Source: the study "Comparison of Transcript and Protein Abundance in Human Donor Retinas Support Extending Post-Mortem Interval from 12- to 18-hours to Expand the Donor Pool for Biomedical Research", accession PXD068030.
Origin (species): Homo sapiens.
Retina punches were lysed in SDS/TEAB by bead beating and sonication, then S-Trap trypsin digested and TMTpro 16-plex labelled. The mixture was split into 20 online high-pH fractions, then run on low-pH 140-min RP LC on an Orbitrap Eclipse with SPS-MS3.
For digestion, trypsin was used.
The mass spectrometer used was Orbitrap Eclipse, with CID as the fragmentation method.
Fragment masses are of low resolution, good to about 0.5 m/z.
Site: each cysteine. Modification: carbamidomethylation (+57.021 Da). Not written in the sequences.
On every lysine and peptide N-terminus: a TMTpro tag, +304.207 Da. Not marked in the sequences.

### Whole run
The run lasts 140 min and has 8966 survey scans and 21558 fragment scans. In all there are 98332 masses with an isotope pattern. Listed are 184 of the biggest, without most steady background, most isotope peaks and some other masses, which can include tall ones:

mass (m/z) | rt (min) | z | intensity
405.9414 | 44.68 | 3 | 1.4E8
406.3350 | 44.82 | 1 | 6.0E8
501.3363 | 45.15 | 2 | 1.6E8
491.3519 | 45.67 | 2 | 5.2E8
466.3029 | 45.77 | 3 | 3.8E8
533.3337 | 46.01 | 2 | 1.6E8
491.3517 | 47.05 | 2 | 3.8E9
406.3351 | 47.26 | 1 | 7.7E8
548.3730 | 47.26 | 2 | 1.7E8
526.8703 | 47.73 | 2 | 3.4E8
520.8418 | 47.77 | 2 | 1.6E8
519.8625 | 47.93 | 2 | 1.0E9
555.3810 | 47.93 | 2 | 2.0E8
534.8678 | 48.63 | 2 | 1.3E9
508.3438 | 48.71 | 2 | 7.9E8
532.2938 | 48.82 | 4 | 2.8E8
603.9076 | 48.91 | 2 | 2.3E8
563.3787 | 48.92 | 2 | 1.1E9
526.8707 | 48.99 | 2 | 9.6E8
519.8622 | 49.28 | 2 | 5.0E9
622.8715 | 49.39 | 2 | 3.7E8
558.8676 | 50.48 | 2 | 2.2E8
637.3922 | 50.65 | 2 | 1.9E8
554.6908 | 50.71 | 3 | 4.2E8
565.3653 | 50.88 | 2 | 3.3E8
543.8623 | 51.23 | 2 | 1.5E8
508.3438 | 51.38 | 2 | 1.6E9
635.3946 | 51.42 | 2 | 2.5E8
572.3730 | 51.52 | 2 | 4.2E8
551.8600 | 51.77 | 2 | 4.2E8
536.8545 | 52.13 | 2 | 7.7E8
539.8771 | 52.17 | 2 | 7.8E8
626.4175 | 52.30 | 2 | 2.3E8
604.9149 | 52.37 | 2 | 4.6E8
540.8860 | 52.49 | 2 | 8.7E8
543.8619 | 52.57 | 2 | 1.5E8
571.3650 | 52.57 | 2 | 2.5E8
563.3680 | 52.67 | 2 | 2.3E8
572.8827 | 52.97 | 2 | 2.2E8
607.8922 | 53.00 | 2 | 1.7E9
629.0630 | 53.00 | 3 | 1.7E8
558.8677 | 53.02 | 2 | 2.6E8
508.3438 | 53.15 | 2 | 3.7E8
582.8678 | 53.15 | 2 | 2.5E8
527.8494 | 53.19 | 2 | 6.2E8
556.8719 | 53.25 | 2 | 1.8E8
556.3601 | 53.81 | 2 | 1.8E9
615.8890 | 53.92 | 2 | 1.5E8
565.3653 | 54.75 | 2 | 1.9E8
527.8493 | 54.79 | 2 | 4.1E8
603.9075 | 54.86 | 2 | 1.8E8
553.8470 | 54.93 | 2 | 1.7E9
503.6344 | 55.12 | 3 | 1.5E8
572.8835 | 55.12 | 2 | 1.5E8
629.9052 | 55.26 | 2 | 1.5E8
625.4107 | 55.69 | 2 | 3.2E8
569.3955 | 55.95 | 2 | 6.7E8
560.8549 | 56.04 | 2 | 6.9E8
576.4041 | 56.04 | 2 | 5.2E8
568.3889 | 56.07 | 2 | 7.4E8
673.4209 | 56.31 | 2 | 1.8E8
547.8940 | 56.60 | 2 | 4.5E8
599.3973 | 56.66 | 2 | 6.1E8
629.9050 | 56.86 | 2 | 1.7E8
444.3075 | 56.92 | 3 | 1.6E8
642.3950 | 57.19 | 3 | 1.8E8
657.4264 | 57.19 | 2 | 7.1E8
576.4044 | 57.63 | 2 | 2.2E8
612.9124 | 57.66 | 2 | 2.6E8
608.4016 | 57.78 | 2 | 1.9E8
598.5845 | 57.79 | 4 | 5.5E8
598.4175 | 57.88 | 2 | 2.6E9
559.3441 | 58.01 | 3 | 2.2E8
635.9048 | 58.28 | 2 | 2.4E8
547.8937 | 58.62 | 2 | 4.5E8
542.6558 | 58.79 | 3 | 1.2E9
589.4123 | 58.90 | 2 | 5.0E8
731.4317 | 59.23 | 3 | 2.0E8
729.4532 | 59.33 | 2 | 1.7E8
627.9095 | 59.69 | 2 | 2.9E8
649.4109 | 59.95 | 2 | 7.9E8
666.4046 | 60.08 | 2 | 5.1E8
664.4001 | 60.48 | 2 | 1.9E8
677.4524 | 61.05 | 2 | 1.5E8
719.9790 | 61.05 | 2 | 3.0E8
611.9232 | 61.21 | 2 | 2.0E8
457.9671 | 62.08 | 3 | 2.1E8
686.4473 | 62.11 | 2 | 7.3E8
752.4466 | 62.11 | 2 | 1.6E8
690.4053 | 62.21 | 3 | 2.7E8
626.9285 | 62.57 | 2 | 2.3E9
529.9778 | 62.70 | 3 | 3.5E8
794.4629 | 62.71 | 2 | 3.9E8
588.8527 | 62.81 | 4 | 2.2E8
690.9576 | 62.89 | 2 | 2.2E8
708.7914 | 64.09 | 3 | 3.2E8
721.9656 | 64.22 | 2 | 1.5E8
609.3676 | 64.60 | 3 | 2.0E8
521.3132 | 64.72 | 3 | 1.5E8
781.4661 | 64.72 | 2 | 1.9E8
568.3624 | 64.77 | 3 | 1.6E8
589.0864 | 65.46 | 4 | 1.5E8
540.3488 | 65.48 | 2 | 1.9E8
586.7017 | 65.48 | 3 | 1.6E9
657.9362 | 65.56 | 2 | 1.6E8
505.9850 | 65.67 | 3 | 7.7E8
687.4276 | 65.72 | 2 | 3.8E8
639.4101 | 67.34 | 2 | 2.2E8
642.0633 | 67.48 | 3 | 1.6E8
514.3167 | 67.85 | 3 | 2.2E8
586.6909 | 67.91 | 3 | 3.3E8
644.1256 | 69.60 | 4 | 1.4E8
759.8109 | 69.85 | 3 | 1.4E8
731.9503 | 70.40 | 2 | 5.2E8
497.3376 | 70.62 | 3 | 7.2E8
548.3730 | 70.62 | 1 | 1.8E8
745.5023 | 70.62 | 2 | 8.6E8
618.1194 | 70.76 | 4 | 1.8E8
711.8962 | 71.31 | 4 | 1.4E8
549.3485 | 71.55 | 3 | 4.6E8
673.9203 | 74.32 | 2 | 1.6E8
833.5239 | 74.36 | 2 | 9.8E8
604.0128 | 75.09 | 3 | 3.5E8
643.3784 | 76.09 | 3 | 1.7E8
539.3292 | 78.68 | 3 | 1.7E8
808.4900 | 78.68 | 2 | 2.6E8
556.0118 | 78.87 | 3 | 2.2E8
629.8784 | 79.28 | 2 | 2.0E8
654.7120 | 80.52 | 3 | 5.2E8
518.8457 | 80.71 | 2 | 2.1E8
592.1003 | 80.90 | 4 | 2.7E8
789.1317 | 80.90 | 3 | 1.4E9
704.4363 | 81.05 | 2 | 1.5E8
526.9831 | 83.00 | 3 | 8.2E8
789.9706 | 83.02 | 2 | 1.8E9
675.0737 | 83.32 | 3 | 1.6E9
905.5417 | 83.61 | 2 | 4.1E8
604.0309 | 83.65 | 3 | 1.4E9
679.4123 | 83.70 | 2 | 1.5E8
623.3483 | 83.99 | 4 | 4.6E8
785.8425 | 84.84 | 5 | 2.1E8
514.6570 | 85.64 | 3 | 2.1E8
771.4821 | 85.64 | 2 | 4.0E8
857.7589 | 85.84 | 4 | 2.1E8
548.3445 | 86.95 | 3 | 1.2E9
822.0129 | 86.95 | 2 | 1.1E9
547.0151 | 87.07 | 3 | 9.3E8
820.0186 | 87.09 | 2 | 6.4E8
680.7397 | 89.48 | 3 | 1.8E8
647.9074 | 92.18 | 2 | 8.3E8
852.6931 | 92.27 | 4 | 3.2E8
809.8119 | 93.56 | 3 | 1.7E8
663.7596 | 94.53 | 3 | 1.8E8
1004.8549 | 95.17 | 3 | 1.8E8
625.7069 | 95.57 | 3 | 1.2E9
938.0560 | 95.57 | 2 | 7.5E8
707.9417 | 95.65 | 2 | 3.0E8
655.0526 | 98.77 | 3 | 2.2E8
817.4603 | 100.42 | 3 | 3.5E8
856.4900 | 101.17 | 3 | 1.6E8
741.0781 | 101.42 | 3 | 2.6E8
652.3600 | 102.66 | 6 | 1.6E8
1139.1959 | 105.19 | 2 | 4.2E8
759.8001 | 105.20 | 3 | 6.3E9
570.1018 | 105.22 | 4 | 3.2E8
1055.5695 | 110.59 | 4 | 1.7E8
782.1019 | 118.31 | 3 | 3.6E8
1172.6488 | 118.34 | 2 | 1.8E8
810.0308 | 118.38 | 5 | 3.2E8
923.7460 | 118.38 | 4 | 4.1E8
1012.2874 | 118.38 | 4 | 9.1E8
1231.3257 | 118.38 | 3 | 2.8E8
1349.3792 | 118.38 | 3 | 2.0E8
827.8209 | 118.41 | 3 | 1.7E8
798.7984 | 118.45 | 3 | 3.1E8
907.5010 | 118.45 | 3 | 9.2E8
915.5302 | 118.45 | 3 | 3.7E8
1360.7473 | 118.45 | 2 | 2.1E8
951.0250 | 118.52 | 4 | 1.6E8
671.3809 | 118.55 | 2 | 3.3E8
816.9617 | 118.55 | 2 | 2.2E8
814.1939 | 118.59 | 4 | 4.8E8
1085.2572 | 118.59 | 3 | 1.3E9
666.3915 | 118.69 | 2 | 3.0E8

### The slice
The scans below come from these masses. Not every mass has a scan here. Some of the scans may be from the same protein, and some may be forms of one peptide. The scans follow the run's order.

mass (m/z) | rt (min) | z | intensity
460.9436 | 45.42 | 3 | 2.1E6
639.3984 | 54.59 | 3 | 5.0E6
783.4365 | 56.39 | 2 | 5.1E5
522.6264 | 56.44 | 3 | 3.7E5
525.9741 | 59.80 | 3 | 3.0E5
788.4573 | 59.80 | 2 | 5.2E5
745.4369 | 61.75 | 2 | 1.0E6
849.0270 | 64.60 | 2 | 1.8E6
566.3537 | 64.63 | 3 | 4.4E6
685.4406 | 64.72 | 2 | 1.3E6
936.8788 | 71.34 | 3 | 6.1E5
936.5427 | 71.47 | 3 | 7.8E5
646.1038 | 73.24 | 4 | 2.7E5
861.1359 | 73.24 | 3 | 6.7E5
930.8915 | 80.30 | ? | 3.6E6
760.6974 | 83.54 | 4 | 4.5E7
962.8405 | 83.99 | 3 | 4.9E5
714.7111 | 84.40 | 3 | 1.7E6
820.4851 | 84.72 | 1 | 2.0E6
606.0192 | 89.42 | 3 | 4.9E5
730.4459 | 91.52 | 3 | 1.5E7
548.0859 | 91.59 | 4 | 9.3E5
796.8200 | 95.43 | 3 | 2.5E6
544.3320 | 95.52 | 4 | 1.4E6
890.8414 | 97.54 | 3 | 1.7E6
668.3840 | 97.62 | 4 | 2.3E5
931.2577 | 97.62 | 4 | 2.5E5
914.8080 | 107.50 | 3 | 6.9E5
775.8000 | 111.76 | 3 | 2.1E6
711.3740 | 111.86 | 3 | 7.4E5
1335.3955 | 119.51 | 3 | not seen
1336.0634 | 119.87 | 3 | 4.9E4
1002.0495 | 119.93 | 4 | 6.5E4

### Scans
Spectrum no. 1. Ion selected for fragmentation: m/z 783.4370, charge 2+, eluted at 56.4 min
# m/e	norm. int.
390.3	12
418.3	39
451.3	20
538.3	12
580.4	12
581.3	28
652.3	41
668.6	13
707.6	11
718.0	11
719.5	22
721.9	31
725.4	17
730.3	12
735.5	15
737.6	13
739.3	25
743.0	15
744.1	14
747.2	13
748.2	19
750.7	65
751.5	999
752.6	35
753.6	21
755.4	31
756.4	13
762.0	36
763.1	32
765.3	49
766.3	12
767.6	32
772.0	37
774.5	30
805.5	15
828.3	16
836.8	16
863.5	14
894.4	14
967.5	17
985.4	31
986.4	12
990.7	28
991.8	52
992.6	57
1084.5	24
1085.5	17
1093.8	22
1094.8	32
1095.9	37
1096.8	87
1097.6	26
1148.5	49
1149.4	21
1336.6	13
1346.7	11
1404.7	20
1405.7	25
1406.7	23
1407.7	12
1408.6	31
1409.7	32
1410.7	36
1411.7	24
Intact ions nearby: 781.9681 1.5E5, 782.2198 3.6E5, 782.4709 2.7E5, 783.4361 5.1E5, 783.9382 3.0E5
Putative IDs:
- IYWM[+15.9949]NSK (90%)
Identified fragments:
- b1, 418.3
- y1, 451.3
- y2, 538.3
- b2, 581.3
- y3, 652.3
- a3, 739.3
- parent-H2O^2, 774.5
- y5, 985.4
- y5 M+1, 986.4
- y6, 1148.5
- y6 M+1, 1149.4

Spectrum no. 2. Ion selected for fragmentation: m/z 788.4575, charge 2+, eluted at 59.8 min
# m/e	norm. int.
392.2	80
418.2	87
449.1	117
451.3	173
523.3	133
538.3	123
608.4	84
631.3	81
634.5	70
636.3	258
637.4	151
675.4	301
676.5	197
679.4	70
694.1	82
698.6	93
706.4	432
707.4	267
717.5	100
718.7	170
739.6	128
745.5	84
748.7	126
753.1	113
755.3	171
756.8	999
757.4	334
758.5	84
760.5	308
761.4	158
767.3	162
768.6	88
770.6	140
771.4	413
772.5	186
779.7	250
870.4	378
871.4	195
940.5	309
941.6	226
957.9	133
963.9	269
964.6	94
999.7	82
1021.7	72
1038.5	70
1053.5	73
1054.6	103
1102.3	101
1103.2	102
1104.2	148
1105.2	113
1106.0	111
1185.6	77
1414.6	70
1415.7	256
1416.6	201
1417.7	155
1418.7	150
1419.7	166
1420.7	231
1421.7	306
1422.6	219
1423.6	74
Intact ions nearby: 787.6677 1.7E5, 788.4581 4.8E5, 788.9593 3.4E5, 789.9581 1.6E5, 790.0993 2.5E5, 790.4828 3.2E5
Putative IDs:
- SMIFSPASK (95%)
Identified fragments:
- b1, 392.2
- y1, 451.3
- b2, 523.3
- y2, 538.3
- a3, 608.4
- b3, 636.3
- y4, 706.4
- parent-H2O^2, 779.7
- b5, 870.4
- b5 M+1, 871.4
- y6, 940.5
- y6 M+1, 941.6
- b7, 1038.5
- y7, 1053.5

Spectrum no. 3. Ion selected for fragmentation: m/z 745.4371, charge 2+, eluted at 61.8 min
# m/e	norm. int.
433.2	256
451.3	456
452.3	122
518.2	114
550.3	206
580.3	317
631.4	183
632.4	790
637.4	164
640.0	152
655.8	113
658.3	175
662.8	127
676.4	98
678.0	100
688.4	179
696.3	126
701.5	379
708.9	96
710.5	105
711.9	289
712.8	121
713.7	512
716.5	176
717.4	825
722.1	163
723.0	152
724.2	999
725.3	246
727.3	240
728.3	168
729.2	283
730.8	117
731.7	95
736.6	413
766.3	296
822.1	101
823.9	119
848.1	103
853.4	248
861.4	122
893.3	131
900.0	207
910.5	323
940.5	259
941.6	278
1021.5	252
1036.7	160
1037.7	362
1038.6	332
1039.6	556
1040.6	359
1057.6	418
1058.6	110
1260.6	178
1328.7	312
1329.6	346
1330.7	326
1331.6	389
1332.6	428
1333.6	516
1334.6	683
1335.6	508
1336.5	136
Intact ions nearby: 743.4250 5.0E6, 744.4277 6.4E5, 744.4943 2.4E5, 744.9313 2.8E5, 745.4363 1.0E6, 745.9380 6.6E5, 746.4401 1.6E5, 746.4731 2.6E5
Putative IDs:
- QFWSSVK (99%)
Identified fragments:
- b1, 433.2
- y1, 451.3
- y1 M+1, 452.3
- y2, 550.3
- b2, 580.3
- y3, 637.4
- y4, 724.2
- y4 M+1, 725.3
- parent-H2O^2, 736.6
- b3, 766.3
- b4, 853.4
- y5, 910.5
- b5, 940.5
- b6-H2O, 1021.5
- b6, 1039.6
- b6 M+1, 1040.6
- y6, 1057.6
- y6 M+1, 1058.6

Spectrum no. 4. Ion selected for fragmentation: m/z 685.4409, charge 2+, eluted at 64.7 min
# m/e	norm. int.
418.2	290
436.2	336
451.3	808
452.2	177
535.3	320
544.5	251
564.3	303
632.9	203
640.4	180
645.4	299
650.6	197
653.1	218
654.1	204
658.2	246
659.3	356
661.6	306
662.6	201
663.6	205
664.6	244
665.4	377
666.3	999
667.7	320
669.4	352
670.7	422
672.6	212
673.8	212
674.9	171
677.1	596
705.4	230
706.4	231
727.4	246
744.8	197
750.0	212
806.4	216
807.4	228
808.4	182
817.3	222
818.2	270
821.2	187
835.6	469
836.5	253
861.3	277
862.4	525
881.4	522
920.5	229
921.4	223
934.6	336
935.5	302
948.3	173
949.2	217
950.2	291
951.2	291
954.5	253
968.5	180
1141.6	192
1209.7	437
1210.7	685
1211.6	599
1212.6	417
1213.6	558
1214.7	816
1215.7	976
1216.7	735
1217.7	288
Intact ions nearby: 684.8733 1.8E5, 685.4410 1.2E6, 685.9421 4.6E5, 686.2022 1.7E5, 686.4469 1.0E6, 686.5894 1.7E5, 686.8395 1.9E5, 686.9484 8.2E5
Putative IDs:
- MVGITLK (80%)
- MVGLTLK (10%)
I/L variants: identical fragment masses.
Identified fragments (top candidate):
- y5^2, 418.2
- b1, 436.2
- y1, 451.3
- y1 M+1, 452.2
- b2, 535.3
- y2 or a3, 564.3
- y3, 665.4
- b4, 705.4
- b5, 806.4
- y5, 835.6
- y5 M+1, 836.5
- y6, 934.6

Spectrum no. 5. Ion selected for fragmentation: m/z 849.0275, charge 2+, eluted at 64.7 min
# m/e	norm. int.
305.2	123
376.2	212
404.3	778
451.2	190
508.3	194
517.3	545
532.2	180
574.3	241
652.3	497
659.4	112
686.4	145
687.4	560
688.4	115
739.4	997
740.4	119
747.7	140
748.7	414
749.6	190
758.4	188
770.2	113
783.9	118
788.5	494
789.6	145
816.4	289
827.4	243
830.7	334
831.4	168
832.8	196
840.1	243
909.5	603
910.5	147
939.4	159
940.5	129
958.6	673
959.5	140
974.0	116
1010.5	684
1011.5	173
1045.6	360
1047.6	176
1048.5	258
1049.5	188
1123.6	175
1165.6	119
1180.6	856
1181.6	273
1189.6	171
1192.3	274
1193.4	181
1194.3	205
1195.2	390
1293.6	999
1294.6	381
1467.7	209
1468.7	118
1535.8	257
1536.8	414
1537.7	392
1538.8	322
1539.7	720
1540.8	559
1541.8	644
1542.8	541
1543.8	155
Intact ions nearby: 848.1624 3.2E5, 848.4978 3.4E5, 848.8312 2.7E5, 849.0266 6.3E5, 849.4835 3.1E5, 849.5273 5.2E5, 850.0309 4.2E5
Putative IDs:
- VIGLTGISGSGK (99%)
Identified fragments:
- a1, 376.2
- b1, 404.3
- y1, 451.2
- y2, 508.3
- b2, 517.3
- b3, 574.3
- y4, 652.3
- a4, 659.4
- b4, 687.4
- b4 M+1, 688.4
- y5, 739.4
- y5 M+1, 740.4
- b5, 788.5
- b5 M+1, 789.6
- b6-H2O, 827.4
- parent-H2O^2, 840.1
- y7, 909.5
- y7 M+1, 910.5
- b7, 958.6
- b7 M+1, 959.5
- y8, 1010.5
- y8 M+1, 1011.5
- b8, 1045.6
- y9, 1123.6
- y10, 1180.6
- y10 M+1, 1181.6
- b10, 1189.6
- y11, 1293.6
- y11 M+1, 1294.6

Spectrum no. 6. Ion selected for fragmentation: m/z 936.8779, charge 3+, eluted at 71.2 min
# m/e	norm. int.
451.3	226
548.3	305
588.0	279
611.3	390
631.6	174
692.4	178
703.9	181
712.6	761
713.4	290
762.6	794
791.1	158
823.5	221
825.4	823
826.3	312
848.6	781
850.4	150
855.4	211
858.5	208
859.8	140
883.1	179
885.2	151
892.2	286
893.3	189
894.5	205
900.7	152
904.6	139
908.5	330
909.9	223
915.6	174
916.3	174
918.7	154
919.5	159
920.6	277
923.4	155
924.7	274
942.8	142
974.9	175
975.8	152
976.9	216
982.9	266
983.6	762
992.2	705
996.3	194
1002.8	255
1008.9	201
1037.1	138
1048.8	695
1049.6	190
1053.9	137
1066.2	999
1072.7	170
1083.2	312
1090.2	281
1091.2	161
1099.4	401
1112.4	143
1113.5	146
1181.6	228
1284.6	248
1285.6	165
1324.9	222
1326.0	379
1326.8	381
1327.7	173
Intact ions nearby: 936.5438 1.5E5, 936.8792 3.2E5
Putative IDs:
- NKPLISYVGDSTVLTCK isolated at M+1 (99%)
Identified fragments:
- y1, 451.3
- b5^2, 588.0
- y2, 611.3
- b6^2, 631.6
- y10^2, 692.4
- b8^2, 762.6
- b9^2, 791.1
- a2, 823.5
- y4, 825.4
- y4 M+1, 826.3
- b10^2, 848.6
- b11-H2O^2, 883.1
- b11^2, 892.2
- a3, 920.6
- b12^2, 942.8
- b13^2, 992.2
- b14^2, 1048.8
- b15-H2O^2, 1090.2
- b15^2, 1099.4
- y7, 1112.4
- y9, 1284.6
- y9 M+1, 1285.6

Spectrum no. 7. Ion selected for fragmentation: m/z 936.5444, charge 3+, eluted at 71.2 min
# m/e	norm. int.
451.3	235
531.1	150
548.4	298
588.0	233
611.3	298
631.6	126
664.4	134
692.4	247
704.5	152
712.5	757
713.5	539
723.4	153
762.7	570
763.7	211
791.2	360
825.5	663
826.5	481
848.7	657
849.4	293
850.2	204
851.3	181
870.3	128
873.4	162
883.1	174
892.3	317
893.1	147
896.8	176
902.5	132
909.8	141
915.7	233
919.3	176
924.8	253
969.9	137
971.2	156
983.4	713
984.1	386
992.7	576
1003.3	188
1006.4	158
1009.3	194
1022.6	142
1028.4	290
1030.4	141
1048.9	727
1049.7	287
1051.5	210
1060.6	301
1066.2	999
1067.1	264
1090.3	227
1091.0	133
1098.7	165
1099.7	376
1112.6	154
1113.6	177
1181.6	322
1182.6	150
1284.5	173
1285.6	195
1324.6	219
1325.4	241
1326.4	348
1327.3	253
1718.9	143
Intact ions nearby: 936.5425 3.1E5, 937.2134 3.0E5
Putative IDs:
- NKPLISYVGDSTVLTCK (99%)
Identified fragments:
- y1, 451.3
- b5^2, 588.0
- y2, 611.3
- b6^2, 631.6
- y10^2, 692.4
- y3, 712.5
- b8^2, 762.7
- b9^2, 791.2
- y4, 825.5
- b10^2, 848.7
- b11-H2O^2, 883.1
- b11^2, 892.3
- y5, 924.8
- b14^2, 1048.9
- b15-H2O^2, 1090.3
- y7, 1112.6

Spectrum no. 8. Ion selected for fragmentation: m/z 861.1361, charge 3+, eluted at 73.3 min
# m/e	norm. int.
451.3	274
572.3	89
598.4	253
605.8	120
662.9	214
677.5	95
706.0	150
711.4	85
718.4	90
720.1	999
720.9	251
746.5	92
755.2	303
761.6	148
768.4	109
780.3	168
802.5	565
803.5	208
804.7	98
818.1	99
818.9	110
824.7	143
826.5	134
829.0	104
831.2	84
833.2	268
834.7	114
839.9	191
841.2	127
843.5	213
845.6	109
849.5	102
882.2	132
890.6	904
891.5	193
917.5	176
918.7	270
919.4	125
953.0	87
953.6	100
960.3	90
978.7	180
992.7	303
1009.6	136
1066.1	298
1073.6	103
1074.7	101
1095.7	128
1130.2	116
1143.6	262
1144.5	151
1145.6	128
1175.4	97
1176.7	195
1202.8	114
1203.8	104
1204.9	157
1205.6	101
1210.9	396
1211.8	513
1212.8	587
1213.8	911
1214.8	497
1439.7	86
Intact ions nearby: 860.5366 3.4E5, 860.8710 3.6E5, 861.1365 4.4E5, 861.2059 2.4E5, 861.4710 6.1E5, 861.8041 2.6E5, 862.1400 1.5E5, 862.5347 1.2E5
Putative IDs:
- KYYFNNPEDGFFK (99%)
Identified fragments:
- y1, 451.3
- y7^2, 572.3
- y2, 598.4
- b5^2, 662.9
- b6^2, 720.1
- b7^2, 768.4
- y4, 802.5
- y4 M+1, 803.5
- b8^2, 833.2
- b9^2, 890.6
- y5, 917.5
- b11^2, 992.7
- b12^2, 1066.1
- y7, 1143.6
- y7 M+1, 1144.5
- b4, 1210.9

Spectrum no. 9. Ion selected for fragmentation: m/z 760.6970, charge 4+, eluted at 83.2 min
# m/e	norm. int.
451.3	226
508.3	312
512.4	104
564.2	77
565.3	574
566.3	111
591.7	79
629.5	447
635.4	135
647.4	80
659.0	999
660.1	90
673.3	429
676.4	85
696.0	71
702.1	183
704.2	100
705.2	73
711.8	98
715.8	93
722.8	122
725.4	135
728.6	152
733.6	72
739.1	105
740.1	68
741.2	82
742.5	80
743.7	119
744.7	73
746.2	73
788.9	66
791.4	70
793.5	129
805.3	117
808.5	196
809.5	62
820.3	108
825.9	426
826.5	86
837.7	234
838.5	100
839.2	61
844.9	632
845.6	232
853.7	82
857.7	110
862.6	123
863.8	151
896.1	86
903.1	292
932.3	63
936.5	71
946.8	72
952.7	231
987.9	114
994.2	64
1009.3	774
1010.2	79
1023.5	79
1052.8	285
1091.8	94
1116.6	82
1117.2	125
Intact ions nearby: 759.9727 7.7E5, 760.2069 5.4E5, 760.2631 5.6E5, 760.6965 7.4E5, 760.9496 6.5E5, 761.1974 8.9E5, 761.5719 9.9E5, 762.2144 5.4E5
Putative IDs:
- ALPGQLKPFETLLSQN[+0.9840]QGGK (60%)
- ALPGQLKPFETLLSQNQ[+0.9840]GGK (30%)
The doubt is over which residue is modified.
Identified fragments (top candidate):
- y1, 451.3
- y2, 508.3
- y7^2, 512.4
- y3, 565.3
- y3 M+1, 566.3
- b7^2, 659.0
- y4-NH3 or y10^2, 676.4
- y5-NH3, 791.4
- y5, 808.5
- y5 M+1, 809.5
- b10^2, 845.6
- y13^2, 862.6
- b11^2, 896.1
- y6, 936.5
- b12^2, 952.7
- b13^2, 1009.3
- y7, 1023.5
- b14^2, 1052.8
- b15^2, 1116.6

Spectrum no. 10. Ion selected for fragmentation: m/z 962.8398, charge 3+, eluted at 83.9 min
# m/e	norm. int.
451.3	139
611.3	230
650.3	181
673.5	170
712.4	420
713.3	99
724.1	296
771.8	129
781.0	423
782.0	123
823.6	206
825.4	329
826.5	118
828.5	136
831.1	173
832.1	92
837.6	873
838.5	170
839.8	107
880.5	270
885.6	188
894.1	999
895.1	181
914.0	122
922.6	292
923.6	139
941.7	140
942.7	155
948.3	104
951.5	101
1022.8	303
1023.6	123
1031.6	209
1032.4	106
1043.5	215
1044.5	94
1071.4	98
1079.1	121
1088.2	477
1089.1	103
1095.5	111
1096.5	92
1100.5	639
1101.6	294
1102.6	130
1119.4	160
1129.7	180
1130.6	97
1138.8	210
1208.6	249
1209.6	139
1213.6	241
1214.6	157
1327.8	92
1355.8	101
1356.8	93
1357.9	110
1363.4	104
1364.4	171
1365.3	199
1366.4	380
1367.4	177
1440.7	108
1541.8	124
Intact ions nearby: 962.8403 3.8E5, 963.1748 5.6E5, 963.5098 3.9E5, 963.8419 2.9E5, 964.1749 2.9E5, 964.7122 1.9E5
Putative IDs:
- TEDMVSQLHTNLLGSMLTCK (99%)
Identified fragments:
- y1, 451.3
- y2, 611.3
- b3, 650.3
- b9^2, 673.5
- y3, 712.4
- y3 M+1, 713.3
- b10^2, 724.1
- b11-H2O^2 or y11^2, 771.8
- b11^2, 781.0
- y4, 825.4
- y4 M+1, 826.5
- b12-H2O^2, 828.5
- y12-H2O^2, 831.1
- b12^2, 837.6
- y12^2, 839.8
- b5, 880.5
- b13^2, 894.1
- b14^2, 922.6
- b16-H2O^2, 1022.8
- b16^2, 1031.6
- y6, 1043.5
- y6 M+1, 1044.5
- b17-H2O^2, 1079.1
- b17^2, 1088.2
- b7, 1095.5
- b7 M+1, 1096.5
- y7, 1100.5
- y7 M+1, 1101.6
- y17^2, 1119.4
- b18-H2O^2, 1129.7
- b18^2, 1138.8
- b8, 1208.6
- b8 M+1, 1209.6
- y8, 1213.6
- y8 M+1, 1214.6
- y10, 1440.7
- y11, 1541.8

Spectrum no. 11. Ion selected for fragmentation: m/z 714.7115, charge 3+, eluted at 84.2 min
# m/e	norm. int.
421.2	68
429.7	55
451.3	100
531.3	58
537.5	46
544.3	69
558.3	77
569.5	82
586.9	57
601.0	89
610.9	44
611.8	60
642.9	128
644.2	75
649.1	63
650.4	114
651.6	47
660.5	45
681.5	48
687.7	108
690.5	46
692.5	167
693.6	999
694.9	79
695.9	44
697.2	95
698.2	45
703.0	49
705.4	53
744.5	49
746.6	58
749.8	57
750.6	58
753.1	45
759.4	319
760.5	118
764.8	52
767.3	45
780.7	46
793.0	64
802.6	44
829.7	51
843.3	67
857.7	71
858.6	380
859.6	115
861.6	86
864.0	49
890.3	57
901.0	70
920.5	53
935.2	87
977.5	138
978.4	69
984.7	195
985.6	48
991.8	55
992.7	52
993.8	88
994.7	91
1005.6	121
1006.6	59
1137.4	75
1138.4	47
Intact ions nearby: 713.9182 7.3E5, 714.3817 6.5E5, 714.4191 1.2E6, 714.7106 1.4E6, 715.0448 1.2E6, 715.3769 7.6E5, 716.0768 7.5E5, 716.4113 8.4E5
Putative IDs:
- LILDVFCGSQM[+15.9949]HFVR (99%)
Identified fragments:
- y3, 421.2
- b2, 531.3
- y4, 558.3
- y9^2, 569.5
- b8^2, 611.8
- y10^2, 642.9
- y11^2, 692.5
- y5, 705.4
- y12^2, 749.8
- b4, 759.4
- b4 M+1, 760.5
- b5, 858.6
- b5 M+1, 859.6
- b12^2, 861.6
- y7, 920.5
- b13^2, 935.2
- y8, 977.5
- y8 M+1, 978.4
- b14^2, 984.7
- b6, 1005.6
- b6 M+1, 1006.6
- y9, 1137.4
- y9 M+1, 1138.4

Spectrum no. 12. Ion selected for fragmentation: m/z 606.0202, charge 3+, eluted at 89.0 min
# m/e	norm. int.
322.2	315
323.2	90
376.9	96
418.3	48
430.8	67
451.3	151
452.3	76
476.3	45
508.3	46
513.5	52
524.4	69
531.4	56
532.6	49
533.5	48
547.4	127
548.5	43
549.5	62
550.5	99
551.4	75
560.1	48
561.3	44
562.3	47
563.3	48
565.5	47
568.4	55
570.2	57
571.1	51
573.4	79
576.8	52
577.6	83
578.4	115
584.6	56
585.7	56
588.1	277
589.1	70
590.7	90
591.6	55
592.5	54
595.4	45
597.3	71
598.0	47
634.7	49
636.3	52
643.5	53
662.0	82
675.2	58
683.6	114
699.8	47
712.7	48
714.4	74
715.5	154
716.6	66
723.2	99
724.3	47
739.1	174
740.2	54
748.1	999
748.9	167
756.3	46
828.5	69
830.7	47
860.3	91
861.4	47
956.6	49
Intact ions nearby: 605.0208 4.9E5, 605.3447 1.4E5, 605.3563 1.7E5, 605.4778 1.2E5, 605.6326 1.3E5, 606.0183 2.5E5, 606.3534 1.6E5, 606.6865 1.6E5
Putative IDs:
- LLAILQHSAQDFR (99%)
Identified fragments:
- y2, 322.2
- b1, 418.3
- b2, 531.4
- b7^2, 547.4
- b8^2, 590.7
- y5, 636.3
- b4, 715.5
- b4 M+1, 716.6
- y6, 723.2
- y6 M+1, 724.3
- b11-H2O^2, 739.1
- b11^2, 748.1
- b5, 828.5
- y7, 860.3
- y7 M+1, 861.4
- b6, 956.6

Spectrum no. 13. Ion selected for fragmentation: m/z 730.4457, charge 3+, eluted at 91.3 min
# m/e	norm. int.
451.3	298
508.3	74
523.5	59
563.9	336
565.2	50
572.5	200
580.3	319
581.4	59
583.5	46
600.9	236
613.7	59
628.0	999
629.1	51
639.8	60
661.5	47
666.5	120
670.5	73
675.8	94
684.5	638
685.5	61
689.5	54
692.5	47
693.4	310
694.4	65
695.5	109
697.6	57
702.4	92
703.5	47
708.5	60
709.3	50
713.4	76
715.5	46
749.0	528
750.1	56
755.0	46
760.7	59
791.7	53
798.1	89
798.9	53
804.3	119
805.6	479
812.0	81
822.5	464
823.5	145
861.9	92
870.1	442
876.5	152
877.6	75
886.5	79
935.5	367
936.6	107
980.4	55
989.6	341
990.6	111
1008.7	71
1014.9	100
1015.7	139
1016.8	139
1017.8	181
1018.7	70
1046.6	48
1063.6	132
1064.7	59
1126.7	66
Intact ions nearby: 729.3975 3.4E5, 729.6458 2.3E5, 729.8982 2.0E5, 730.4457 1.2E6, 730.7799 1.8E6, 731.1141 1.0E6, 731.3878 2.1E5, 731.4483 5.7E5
Putative IDs:
- IFTPLLHQIELEK (99%)
Identified fragments:
- y1, 451.3
- b7^2, 563.9
- y2, 580.3
- y2 M+1, 581.4
- y7^2, 600.9
- b8^2, 628.0
- b3, 666.5
- b9^2, 684.5
- y3, 693.4
- y3 M+1, 694.4
- b10^2, 749.0
- b11^2, 805.6
- y4, 822.5
- y4 M+1, 823.5
- b12^2, 870.1
- b5, 876.5
- b5 M+1, 877.6
- y12^2, 886.5
- y5, 935.5
- y5 M+1, 936.6
- b6, 989.6
- b6 M+1, 990.6
- y6-NH3, 1046.6
- y6, 1063.6
- y6 M+1, 1064.7
- b7, 1126.7

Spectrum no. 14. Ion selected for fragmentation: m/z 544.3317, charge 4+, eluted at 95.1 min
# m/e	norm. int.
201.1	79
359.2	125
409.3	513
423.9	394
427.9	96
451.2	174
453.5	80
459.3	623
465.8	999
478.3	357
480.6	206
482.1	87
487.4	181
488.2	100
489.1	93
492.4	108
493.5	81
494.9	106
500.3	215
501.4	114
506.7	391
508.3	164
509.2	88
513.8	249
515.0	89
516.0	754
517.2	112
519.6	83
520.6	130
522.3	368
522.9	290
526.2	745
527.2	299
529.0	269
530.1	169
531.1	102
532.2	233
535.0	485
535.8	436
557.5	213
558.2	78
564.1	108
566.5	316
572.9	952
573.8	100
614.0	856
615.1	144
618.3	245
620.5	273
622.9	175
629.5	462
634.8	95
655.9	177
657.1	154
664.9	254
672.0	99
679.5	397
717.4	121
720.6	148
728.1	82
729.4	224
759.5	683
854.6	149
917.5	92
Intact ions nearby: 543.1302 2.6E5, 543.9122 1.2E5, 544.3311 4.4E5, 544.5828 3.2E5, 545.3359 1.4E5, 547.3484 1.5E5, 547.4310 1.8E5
Putative IDs:
- ISIVEALTLLN[+0.9840]NHK (55%)
- ISIVEALTLLNN[+0.9840]HK (40%)
The doubt is over which residue is modified.
Identified fragments (top candidate):
- y4^2, 409.3
- y1, 451.2
- y5^2, 465.8
- b7^2, 516.0
- b8-H2O^2 or y12^3, 557.5
- b8^2, 566.5
- y7^2, 572.9
- b9-H2O^2, 614.0
- b3, 618.3
- b9^2, 622.9
- y8^2, 629.5
- y9^2, 664.9
- b10^2, 679.5
- b4, 717.4
- y10^2, 729.4
- b6, 917.5

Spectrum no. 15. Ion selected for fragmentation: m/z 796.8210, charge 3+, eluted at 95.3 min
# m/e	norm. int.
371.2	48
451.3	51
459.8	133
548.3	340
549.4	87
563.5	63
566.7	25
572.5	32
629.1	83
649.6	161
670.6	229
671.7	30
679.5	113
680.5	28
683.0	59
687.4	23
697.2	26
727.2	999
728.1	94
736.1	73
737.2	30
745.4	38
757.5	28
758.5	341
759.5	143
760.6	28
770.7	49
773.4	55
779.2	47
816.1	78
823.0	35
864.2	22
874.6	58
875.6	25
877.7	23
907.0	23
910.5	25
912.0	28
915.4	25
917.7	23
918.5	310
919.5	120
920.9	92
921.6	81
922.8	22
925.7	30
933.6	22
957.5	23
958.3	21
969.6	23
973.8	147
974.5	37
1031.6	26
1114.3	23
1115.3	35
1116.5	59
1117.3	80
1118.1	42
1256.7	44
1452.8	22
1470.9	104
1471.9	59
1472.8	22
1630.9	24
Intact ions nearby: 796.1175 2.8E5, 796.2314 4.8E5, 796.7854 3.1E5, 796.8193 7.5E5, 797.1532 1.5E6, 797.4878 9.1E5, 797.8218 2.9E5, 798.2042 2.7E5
Putative IDs:
- ILTLEPTALTICPIPK (99%)
Identified fragments:
- y1, 451.3
- y5^2, 459.8
- y2, 548.3
- y2 M+1, 549.4
- b8-H2O^2, 563.5
- b8^2, 572.5
- b9^2, 629.1
- b10-H2O^2, 670.6
- b10^2, 679.5
- b11-H2O^2, 727.2
- b11^2, 736.1
- b4, 745.4
- y4, 758.5
- y4 M+1, 759.5
- b12^2, 816.1
- b5, 874.6
- b5 M+1, 875.6
- b14-H2O^2, 912.0
- y5, 918.5
- y5 M+1, 919.5
- b14^2 or y14-H2O^2, 920.9
- b15^2, 969.6
- y6, 1031.6
- b9, 1256.7
- b11, 1470.9
- b11 M+1, 1471.9
- b12, 1630.9

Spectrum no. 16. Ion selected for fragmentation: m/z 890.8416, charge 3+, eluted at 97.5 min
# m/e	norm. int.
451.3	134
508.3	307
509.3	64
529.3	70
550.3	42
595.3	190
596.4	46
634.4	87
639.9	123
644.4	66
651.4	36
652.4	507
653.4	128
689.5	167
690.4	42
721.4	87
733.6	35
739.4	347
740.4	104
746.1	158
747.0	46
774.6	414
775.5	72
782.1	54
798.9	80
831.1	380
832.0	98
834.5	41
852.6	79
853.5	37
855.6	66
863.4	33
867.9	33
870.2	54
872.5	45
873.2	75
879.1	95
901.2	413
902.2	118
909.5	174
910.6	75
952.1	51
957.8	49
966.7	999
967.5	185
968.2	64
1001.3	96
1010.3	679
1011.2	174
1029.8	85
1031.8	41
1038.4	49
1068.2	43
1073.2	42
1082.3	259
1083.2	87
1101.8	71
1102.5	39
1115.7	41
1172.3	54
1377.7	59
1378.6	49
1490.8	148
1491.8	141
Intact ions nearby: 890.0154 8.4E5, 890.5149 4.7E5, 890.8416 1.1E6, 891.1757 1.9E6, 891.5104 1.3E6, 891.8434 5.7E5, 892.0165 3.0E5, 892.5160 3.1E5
Compared with scan 5, the neutral mass is about 973.46 Da heavier. Recurring here: that scan's y1, y2, y4, y5 and y7. Moved by the same mass: scan 5's b1 to 1377.7 (b9 here), b2 to 1490.8 (b10 here).
Putative IDs:
- PELPTCLYVIGLTGISGSGK (99%)
Identified fragments:
- y1, 451.3
- y2, 508.3
- y2 M+1, 509.3
- y3, 595.3
- y3 M+1, 596.4
- y4-H2O, 634.4
- b8^2, 639.9
- b3, 644.4
- y4, 652.4
- y4 M+1, 653.4
- b9^2, 689.5
- y5-H2O, 721.4
- y5, 739.4
- y5 M+1, 740.4
- b10^2, 746.1
- b11^2, 774.6
- b12^2, 831.1
- y6-H2O, 834.5
- y6, 852.6
- y6 M+1, 853.5
- b13-H2O^2, 872.5
- b14-H2O^2, 901.2
- y7, 909.5
- y7 M+1, 910.6
- b15^2, 966.7
- b16-H2O^2, 1001.3
- b16^2, 1010.3
- b17-H2O^2, 1029.8
- b18-H2O^2, 1073.2
- b18^2, 1082.3
- b19-H2O^2, 1101.8
- b7, 1115.7
- b9, 1377.7
- b9 M+1, 1378.6
- b10, 1490.8
- b10 M+1, 1491.8

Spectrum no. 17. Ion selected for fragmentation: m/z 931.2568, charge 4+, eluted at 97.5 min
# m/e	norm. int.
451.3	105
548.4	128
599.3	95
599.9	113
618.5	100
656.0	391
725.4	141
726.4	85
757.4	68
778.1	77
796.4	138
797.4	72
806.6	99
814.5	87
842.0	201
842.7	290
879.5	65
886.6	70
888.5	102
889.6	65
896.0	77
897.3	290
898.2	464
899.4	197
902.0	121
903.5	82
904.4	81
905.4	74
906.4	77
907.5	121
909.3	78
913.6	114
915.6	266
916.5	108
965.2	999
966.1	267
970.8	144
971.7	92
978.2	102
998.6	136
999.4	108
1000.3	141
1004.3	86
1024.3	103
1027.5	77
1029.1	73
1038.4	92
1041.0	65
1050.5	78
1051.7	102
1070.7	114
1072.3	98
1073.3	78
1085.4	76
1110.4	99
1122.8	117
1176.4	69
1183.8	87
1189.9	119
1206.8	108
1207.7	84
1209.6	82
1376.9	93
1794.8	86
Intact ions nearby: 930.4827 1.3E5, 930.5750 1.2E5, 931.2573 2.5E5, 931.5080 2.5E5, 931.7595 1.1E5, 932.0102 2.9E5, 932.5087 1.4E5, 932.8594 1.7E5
Putative IDs:
- SKFPELPFGAFVPGGPLYDGLQAGAADHVR (90%)
Identified fragments:
- b6^2, 656.0
- y7, 725.4
- y7 M+1, 726.4
- b8^2, 778.1
- y8, 796.4
- y8 M+1, 797.4
- b9^2 or b2-H2O, 806.6
- b10^2, 842.0
- y18-H2O^2, 888.5
- y18^2, 897.3
- y9-H2O, 906.4
- y9-NH3, 907.5
- b11^2, 915.6
- b12^2, 965.2
- b4-NH3, 1051.7
- b15^2, 1070.7
- y24^2, 1206.8
- y12, 1209.6

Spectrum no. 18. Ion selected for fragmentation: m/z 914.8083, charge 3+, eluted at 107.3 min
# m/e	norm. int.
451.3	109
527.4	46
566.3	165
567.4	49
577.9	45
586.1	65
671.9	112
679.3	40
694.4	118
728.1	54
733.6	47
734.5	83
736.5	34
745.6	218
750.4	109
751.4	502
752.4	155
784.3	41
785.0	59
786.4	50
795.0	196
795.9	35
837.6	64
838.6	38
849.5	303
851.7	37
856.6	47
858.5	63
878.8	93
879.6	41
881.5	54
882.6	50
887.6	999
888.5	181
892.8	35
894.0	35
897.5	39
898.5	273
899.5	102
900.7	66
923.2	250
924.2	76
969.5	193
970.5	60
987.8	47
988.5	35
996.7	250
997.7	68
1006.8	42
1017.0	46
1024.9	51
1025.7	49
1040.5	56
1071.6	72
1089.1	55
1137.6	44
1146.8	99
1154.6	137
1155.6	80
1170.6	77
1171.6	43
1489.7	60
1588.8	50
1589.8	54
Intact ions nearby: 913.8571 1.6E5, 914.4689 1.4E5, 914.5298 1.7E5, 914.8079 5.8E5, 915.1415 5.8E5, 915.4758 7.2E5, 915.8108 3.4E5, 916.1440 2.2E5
Putative IDs:
- M[+15.9949]NLASSFVN[+0.9840]GFVNAAFGQDK (80%)
Identified fragments:
- y1, 451.3
- y2 or b2, 566.3
- y8^2, 577.9
- b10^2, 671.9
- b3, 679.3
- y3, 694.4
- b11-H2O^2, 736.5
- b11^2, 745.6
- b4, 750.4
- y4, 751.4
- y4 M+1, 752.4
- b12^2, 795.0
- b5, 837.6
- b5 M+1, 838.6
- y5-NH3, 881.5
- b14^2, 887.6
- y5, 898.5
- y5 M+1, 899.5
- b15^2, 923.2
- y6, 969.5
- y6 M+1, 970.5
- b16^2, 996.7
- y7, 1040.5
- b7, 1071.6
- b19^2, 1146.8
- y8, 1154.6
- y8 M+1, 1155.6
- b8, 1170.6
- b8 M+1, 1171.6
- b11, 1489.7
- b12, 1588.8
- b12 M+1, 1589.8

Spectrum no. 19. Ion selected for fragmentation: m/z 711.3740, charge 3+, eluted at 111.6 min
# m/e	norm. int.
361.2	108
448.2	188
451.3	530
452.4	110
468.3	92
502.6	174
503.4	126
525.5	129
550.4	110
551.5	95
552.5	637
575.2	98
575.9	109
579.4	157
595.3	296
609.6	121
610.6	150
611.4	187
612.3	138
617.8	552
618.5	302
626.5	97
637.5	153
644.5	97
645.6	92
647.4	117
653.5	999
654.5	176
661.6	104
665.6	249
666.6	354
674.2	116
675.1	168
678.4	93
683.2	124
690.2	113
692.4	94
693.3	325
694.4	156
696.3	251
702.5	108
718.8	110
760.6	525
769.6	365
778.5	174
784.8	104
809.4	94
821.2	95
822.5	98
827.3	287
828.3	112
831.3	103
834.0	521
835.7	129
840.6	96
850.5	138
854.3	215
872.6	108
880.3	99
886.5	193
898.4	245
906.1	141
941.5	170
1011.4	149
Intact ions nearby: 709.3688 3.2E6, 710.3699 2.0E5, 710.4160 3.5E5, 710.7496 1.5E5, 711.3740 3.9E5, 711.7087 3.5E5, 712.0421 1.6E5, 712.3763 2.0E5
Putative IDs:
- FAADIISVLAMTM[+15.9949]SGER (98%)
Identified fragments:
- y3, 361.2
- y4, 448.2
- b8-H2O^2, 552.5
- y5, 595.3
- b9^2, 617.8
- b10^2, 653.5
- y6, 696.3
- b11^2, 718.8
- b12-H2O^2, 760.6
- b12^2, 769.6
- b5, 822.5
- y7, 827.3
- y7 M+1, 828.3
- b13-H2O^2, 834.0
- b14^2, 886.5
- y8, 898.4
- y9, 1011.4

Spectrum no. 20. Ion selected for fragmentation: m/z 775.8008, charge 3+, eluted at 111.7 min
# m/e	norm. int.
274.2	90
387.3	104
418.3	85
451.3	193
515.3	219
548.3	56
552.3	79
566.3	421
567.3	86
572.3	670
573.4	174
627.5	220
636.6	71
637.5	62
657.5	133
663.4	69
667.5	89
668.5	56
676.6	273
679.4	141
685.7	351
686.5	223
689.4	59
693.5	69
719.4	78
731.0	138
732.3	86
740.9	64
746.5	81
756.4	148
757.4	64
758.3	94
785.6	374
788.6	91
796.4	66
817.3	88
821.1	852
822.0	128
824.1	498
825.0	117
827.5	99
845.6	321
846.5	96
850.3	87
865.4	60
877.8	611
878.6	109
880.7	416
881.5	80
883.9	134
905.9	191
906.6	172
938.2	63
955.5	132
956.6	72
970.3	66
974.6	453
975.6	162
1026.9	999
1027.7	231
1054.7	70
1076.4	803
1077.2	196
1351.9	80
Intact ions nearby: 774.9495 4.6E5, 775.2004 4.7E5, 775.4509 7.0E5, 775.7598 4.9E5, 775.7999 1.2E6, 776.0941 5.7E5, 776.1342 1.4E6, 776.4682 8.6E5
Putative IDs:
- ISLAGVEPSLVQAALGQLVR (99%)
Identified fragments:
- y2, 274.2
- y3, 387.3
- b1, 418.3
- y4, 515.3
- y5, 572.3
- y5 M+1, 573.4
- b10-H2O^2, 627.5
- b10^2, 636.6
- y13-H2O^2 or y6-H2O, 667.5
- y13^2, 676.6
- b11^2 or y6, 685.7
- b4, 689.4
- b5, 746.5
- y7, 756.4
- y7 M+1, 757.4
- b13^2, 785.6
- b14^2, 821.1
- y8, 827.5
- b6, 845.6
- b6 M+1, 846.5
- b15^2, 877.8
- b16^2, 905.9
- y9, 955.5
- b17^2, 970.3
- b7, 974.6
- b7 M+1, 975.6
- b18^2, 1026.9
- y10, 1054.7
- b19^2, 1076.4
- y13, 1351.9

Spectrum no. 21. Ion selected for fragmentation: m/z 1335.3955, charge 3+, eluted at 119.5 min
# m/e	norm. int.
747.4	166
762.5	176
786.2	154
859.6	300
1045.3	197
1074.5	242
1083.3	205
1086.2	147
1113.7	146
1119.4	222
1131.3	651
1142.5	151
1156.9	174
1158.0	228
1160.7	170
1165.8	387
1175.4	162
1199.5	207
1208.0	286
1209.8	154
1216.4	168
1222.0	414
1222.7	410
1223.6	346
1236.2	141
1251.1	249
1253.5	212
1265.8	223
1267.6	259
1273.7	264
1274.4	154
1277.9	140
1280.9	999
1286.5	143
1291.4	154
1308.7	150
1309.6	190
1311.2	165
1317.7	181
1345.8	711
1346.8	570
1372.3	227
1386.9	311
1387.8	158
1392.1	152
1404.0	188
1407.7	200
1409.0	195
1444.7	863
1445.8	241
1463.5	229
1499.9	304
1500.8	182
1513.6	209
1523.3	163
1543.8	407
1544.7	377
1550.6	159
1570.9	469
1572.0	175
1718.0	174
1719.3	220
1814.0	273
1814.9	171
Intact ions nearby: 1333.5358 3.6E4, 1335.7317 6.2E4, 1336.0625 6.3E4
Putative IDs:
- SLLELGGNNAIIAFEDADLSLVVPSALFAAVGTAGQR (90%)
Identified fragments:
- b4, 747.4
- b14^2, 859.6
- b18^2, 1074.5
- b19^2, 1131.3
- b20-H2O^2, 1165.8
- b10, 1273.7
- b22^2, 1280.9
- y26^2, 1309.6
- y14, 1345.8
- y14 M+1, 1346.8
- b11, 1386.9
- b11 M+1, 1387.8
- y15, 1444.7
- y15 M+1, 1445.8
- b12, 1499.9
- b12 M+1, 1500.8
- y16, 1543.8
- y16 M+1, 1544.7
- b13, 1570.9
- b13 M+1, 1572.0
- b14, 1718.0
- b34-H2O^2, 1814.0

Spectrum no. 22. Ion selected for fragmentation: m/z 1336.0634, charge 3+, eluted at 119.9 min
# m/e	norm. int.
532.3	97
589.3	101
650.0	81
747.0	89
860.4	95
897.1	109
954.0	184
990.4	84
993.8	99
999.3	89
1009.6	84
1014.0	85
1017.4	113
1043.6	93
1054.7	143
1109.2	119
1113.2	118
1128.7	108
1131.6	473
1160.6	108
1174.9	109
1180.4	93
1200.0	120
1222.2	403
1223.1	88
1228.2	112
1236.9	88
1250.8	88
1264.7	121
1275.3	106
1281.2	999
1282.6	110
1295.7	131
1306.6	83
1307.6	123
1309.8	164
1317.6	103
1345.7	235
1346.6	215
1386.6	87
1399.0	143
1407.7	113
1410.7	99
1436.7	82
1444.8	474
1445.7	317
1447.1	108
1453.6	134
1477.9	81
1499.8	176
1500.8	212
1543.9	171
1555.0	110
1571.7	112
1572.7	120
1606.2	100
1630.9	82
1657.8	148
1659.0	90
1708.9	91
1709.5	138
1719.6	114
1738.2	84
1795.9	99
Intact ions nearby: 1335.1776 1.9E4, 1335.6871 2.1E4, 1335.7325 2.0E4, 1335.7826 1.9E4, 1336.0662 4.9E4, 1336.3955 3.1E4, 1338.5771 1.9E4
Putative IDs:
- SLLELGGNNAIIAFEDADLSLVVPSALFAAVGTAGQR isolated at M+2 (75%)
- SLLELGGNN[+0.9840]AIIAFEDADLSLVVPSALFAAVGTAGQR isolated at M+1 (5%)
- SLLELGGN[+0.9840]NAIIAFEDADLSLVVPSALFAAVGTAGQR isolated at M+1 (5%)
A deamidated peptide is hard to tell from a heavier isotope of the unmodified one.
Identified fragments (top candidate):
- y5, 532.3
- y6, 589.3
- b5, 860.4
- b19^2, 1131.6
- b20^2, 1174.9
- b21-H2O^2, 1222.2
- b22^2, 1281.2
- y26^2, 1309.8
- y14, 1345.7
- y14 M+1, 1346.6
- b11, 1386.6
- y15, 1444.8
- y15 M+1, 1445.7
- b12, 1499.8
- y16, 1543.9
- y32^2, 1572.7
- b31^2, 1708.9

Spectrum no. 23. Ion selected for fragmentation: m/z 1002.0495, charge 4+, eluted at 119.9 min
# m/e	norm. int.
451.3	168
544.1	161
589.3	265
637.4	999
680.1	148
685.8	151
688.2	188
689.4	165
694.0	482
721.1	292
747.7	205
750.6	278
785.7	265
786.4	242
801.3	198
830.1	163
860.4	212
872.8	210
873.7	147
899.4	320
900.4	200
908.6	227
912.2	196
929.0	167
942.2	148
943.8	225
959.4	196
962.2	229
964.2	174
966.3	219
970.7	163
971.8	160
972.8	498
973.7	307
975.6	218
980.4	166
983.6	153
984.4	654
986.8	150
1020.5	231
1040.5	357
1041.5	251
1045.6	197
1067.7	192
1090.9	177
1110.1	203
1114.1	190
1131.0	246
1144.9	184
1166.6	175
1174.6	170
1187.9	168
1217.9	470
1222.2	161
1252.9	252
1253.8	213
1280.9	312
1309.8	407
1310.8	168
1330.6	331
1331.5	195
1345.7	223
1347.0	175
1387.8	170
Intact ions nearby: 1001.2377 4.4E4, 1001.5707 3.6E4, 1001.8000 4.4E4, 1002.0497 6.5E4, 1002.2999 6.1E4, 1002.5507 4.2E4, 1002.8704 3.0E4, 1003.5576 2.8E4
Putative IDs:
- SLLELGGNNAIIAFEDADLSLVVPSALFAAVGTAGQR isolated at M+1 (90%)
Identified fragments:
- y6, 589.3
- b10^2, 637.4
- y7, 688.2
- b11^2, 694.0
- b5, 860.4
- y18^2, 872.8
- y19^2, 929.0
- y20^2, 986.8
- b19^2, 1131.0
- b20^2 or a9, 1174.6
- y24^2, 1217.9
- b22^2, 1280.9
- y26^2, 1309.8
- b23^2, 1330.6
- y14, 1345.7

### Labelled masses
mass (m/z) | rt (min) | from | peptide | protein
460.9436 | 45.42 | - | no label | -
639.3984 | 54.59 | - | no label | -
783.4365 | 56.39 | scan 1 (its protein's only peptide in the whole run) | IYWM[+15.9949]NSK | L1CAM (rests on one peptide)
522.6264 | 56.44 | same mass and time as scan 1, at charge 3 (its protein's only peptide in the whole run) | IYWM[+15.9949]NSK | L1CAM (rests on one peptide)
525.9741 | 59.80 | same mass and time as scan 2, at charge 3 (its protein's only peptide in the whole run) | SMIFSPASK | STIM2 (rests on one peptide)
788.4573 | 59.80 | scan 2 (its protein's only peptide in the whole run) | SMIFSPASK | STIM2 (rests on one peptide)
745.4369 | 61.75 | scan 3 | QFWSSVK | PAXBP1
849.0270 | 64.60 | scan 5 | VIGLTGISGSGK | COASY
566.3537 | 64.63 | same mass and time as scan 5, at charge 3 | VIGLTGISGSGK | COASY
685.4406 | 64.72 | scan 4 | MVGITLK (I or L uncertain) | PAXBP1 (or a close relative)
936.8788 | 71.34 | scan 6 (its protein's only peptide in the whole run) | NKPLISYVGDSTVLTCK isolated at M+1 | EMB (rests on one peptide)
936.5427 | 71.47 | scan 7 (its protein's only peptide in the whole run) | NKPLISYVGDSTVLTCK | EMB (rests on one peptide)
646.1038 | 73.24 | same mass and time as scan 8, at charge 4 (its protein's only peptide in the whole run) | KYYFNNPEDGFFK | EMC3 (rests on one peptide)
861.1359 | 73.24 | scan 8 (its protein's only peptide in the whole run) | KYYFNNPEDGFFK | EMC3 (rests on one peptide)
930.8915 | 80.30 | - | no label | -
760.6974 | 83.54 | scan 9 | ALPGQLKPFETLLSQN[+0.9840]QGGK (site uncertain) | GSTP1
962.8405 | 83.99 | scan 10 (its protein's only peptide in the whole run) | TEDMVSQLHTNLLGSMLTCK | CBR4 (rests on one peptide)
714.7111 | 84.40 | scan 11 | LILDVFCGSQM[+15.9949]HFVR | G6PD
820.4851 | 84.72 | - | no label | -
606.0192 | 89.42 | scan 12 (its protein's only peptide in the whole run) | LLAILQHSAQDFR | CUL9 (rests on one peptide)
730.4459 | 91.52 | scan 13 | IFTPLLHQIELEK | G6PD
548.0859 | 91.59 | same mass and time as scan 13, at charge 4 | IFTPLLHQIELEK | G6PD
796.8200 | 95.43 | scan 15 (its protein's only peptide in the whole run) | ILTLEPTALTICPIPK | BTN3A3 (rests on one peptide)
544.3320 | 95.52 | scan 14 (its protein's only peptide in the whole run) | ISIVEALTLLN[+0.9840]NHK (site uncertain) | NDUFAF4 (rests on one peptide)
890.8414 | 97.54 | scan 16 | PELPTCLYVIGLTGISGSGK | COASY
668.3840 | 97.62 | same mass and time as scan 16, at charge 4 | PELPTCLYVIGLTGISGSGK | COASY
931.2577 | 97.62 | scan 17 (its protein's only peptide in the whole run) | SKFPELPFGAFVPGGPLYDGLQAGAADHVR | MIEF2 (rests on one peptide)
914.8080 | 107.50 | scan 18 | M[+15.9949]NLASSFVN[+0.9840]GFVNAAFGQDK (uncertain) | PSMD2, if the peptide is right
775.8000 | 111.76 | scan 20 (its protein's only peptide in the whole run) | ISLAGVEPSLVQAALGQLVR | PAPLN (rests on one peptide)
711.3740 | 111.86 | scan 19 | FAADIISVLAMTM[+15.9949]SGER | PSMD2
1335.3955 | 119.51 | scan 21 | SLLELGGNNAIIAFEDADLSLVVPSALFAAVGTAGQR | ALDH7A1
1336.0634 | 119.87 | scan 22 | SLLELGGNNAIIAFEDADLSLVVPSALFAAVGTAGQR isolated at M+2 (uncertain) | ALDH7A1
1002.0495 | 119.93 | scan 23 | SLLELGGNNAIIAFEDADLSLVVPSALFAAVGTAGQR isolated at M+1 | ALDH7A1

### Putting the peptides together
- Scans 3 and 4: 2 peptides of PAX3- and PAX7-binding protein 1 (PAXBP1, Q9Y5B6). These scans cover residues 707-713 and 772-778 of its 917 residues. 1 of the peptides could also come from a close relative.
- Scans 5 and 16: 2 peptides of Bifunctional coenzyme A synthase (COASY, Q13057). These scans cover residues 352-371 of its 564 residues.
- Scans 11 and 13: 2 peptides of Glucose-6-phosphate 1-dehydrogenase (G6PD, P11413). These scans cover residues 440-454 and 464-476 of its 515 residues.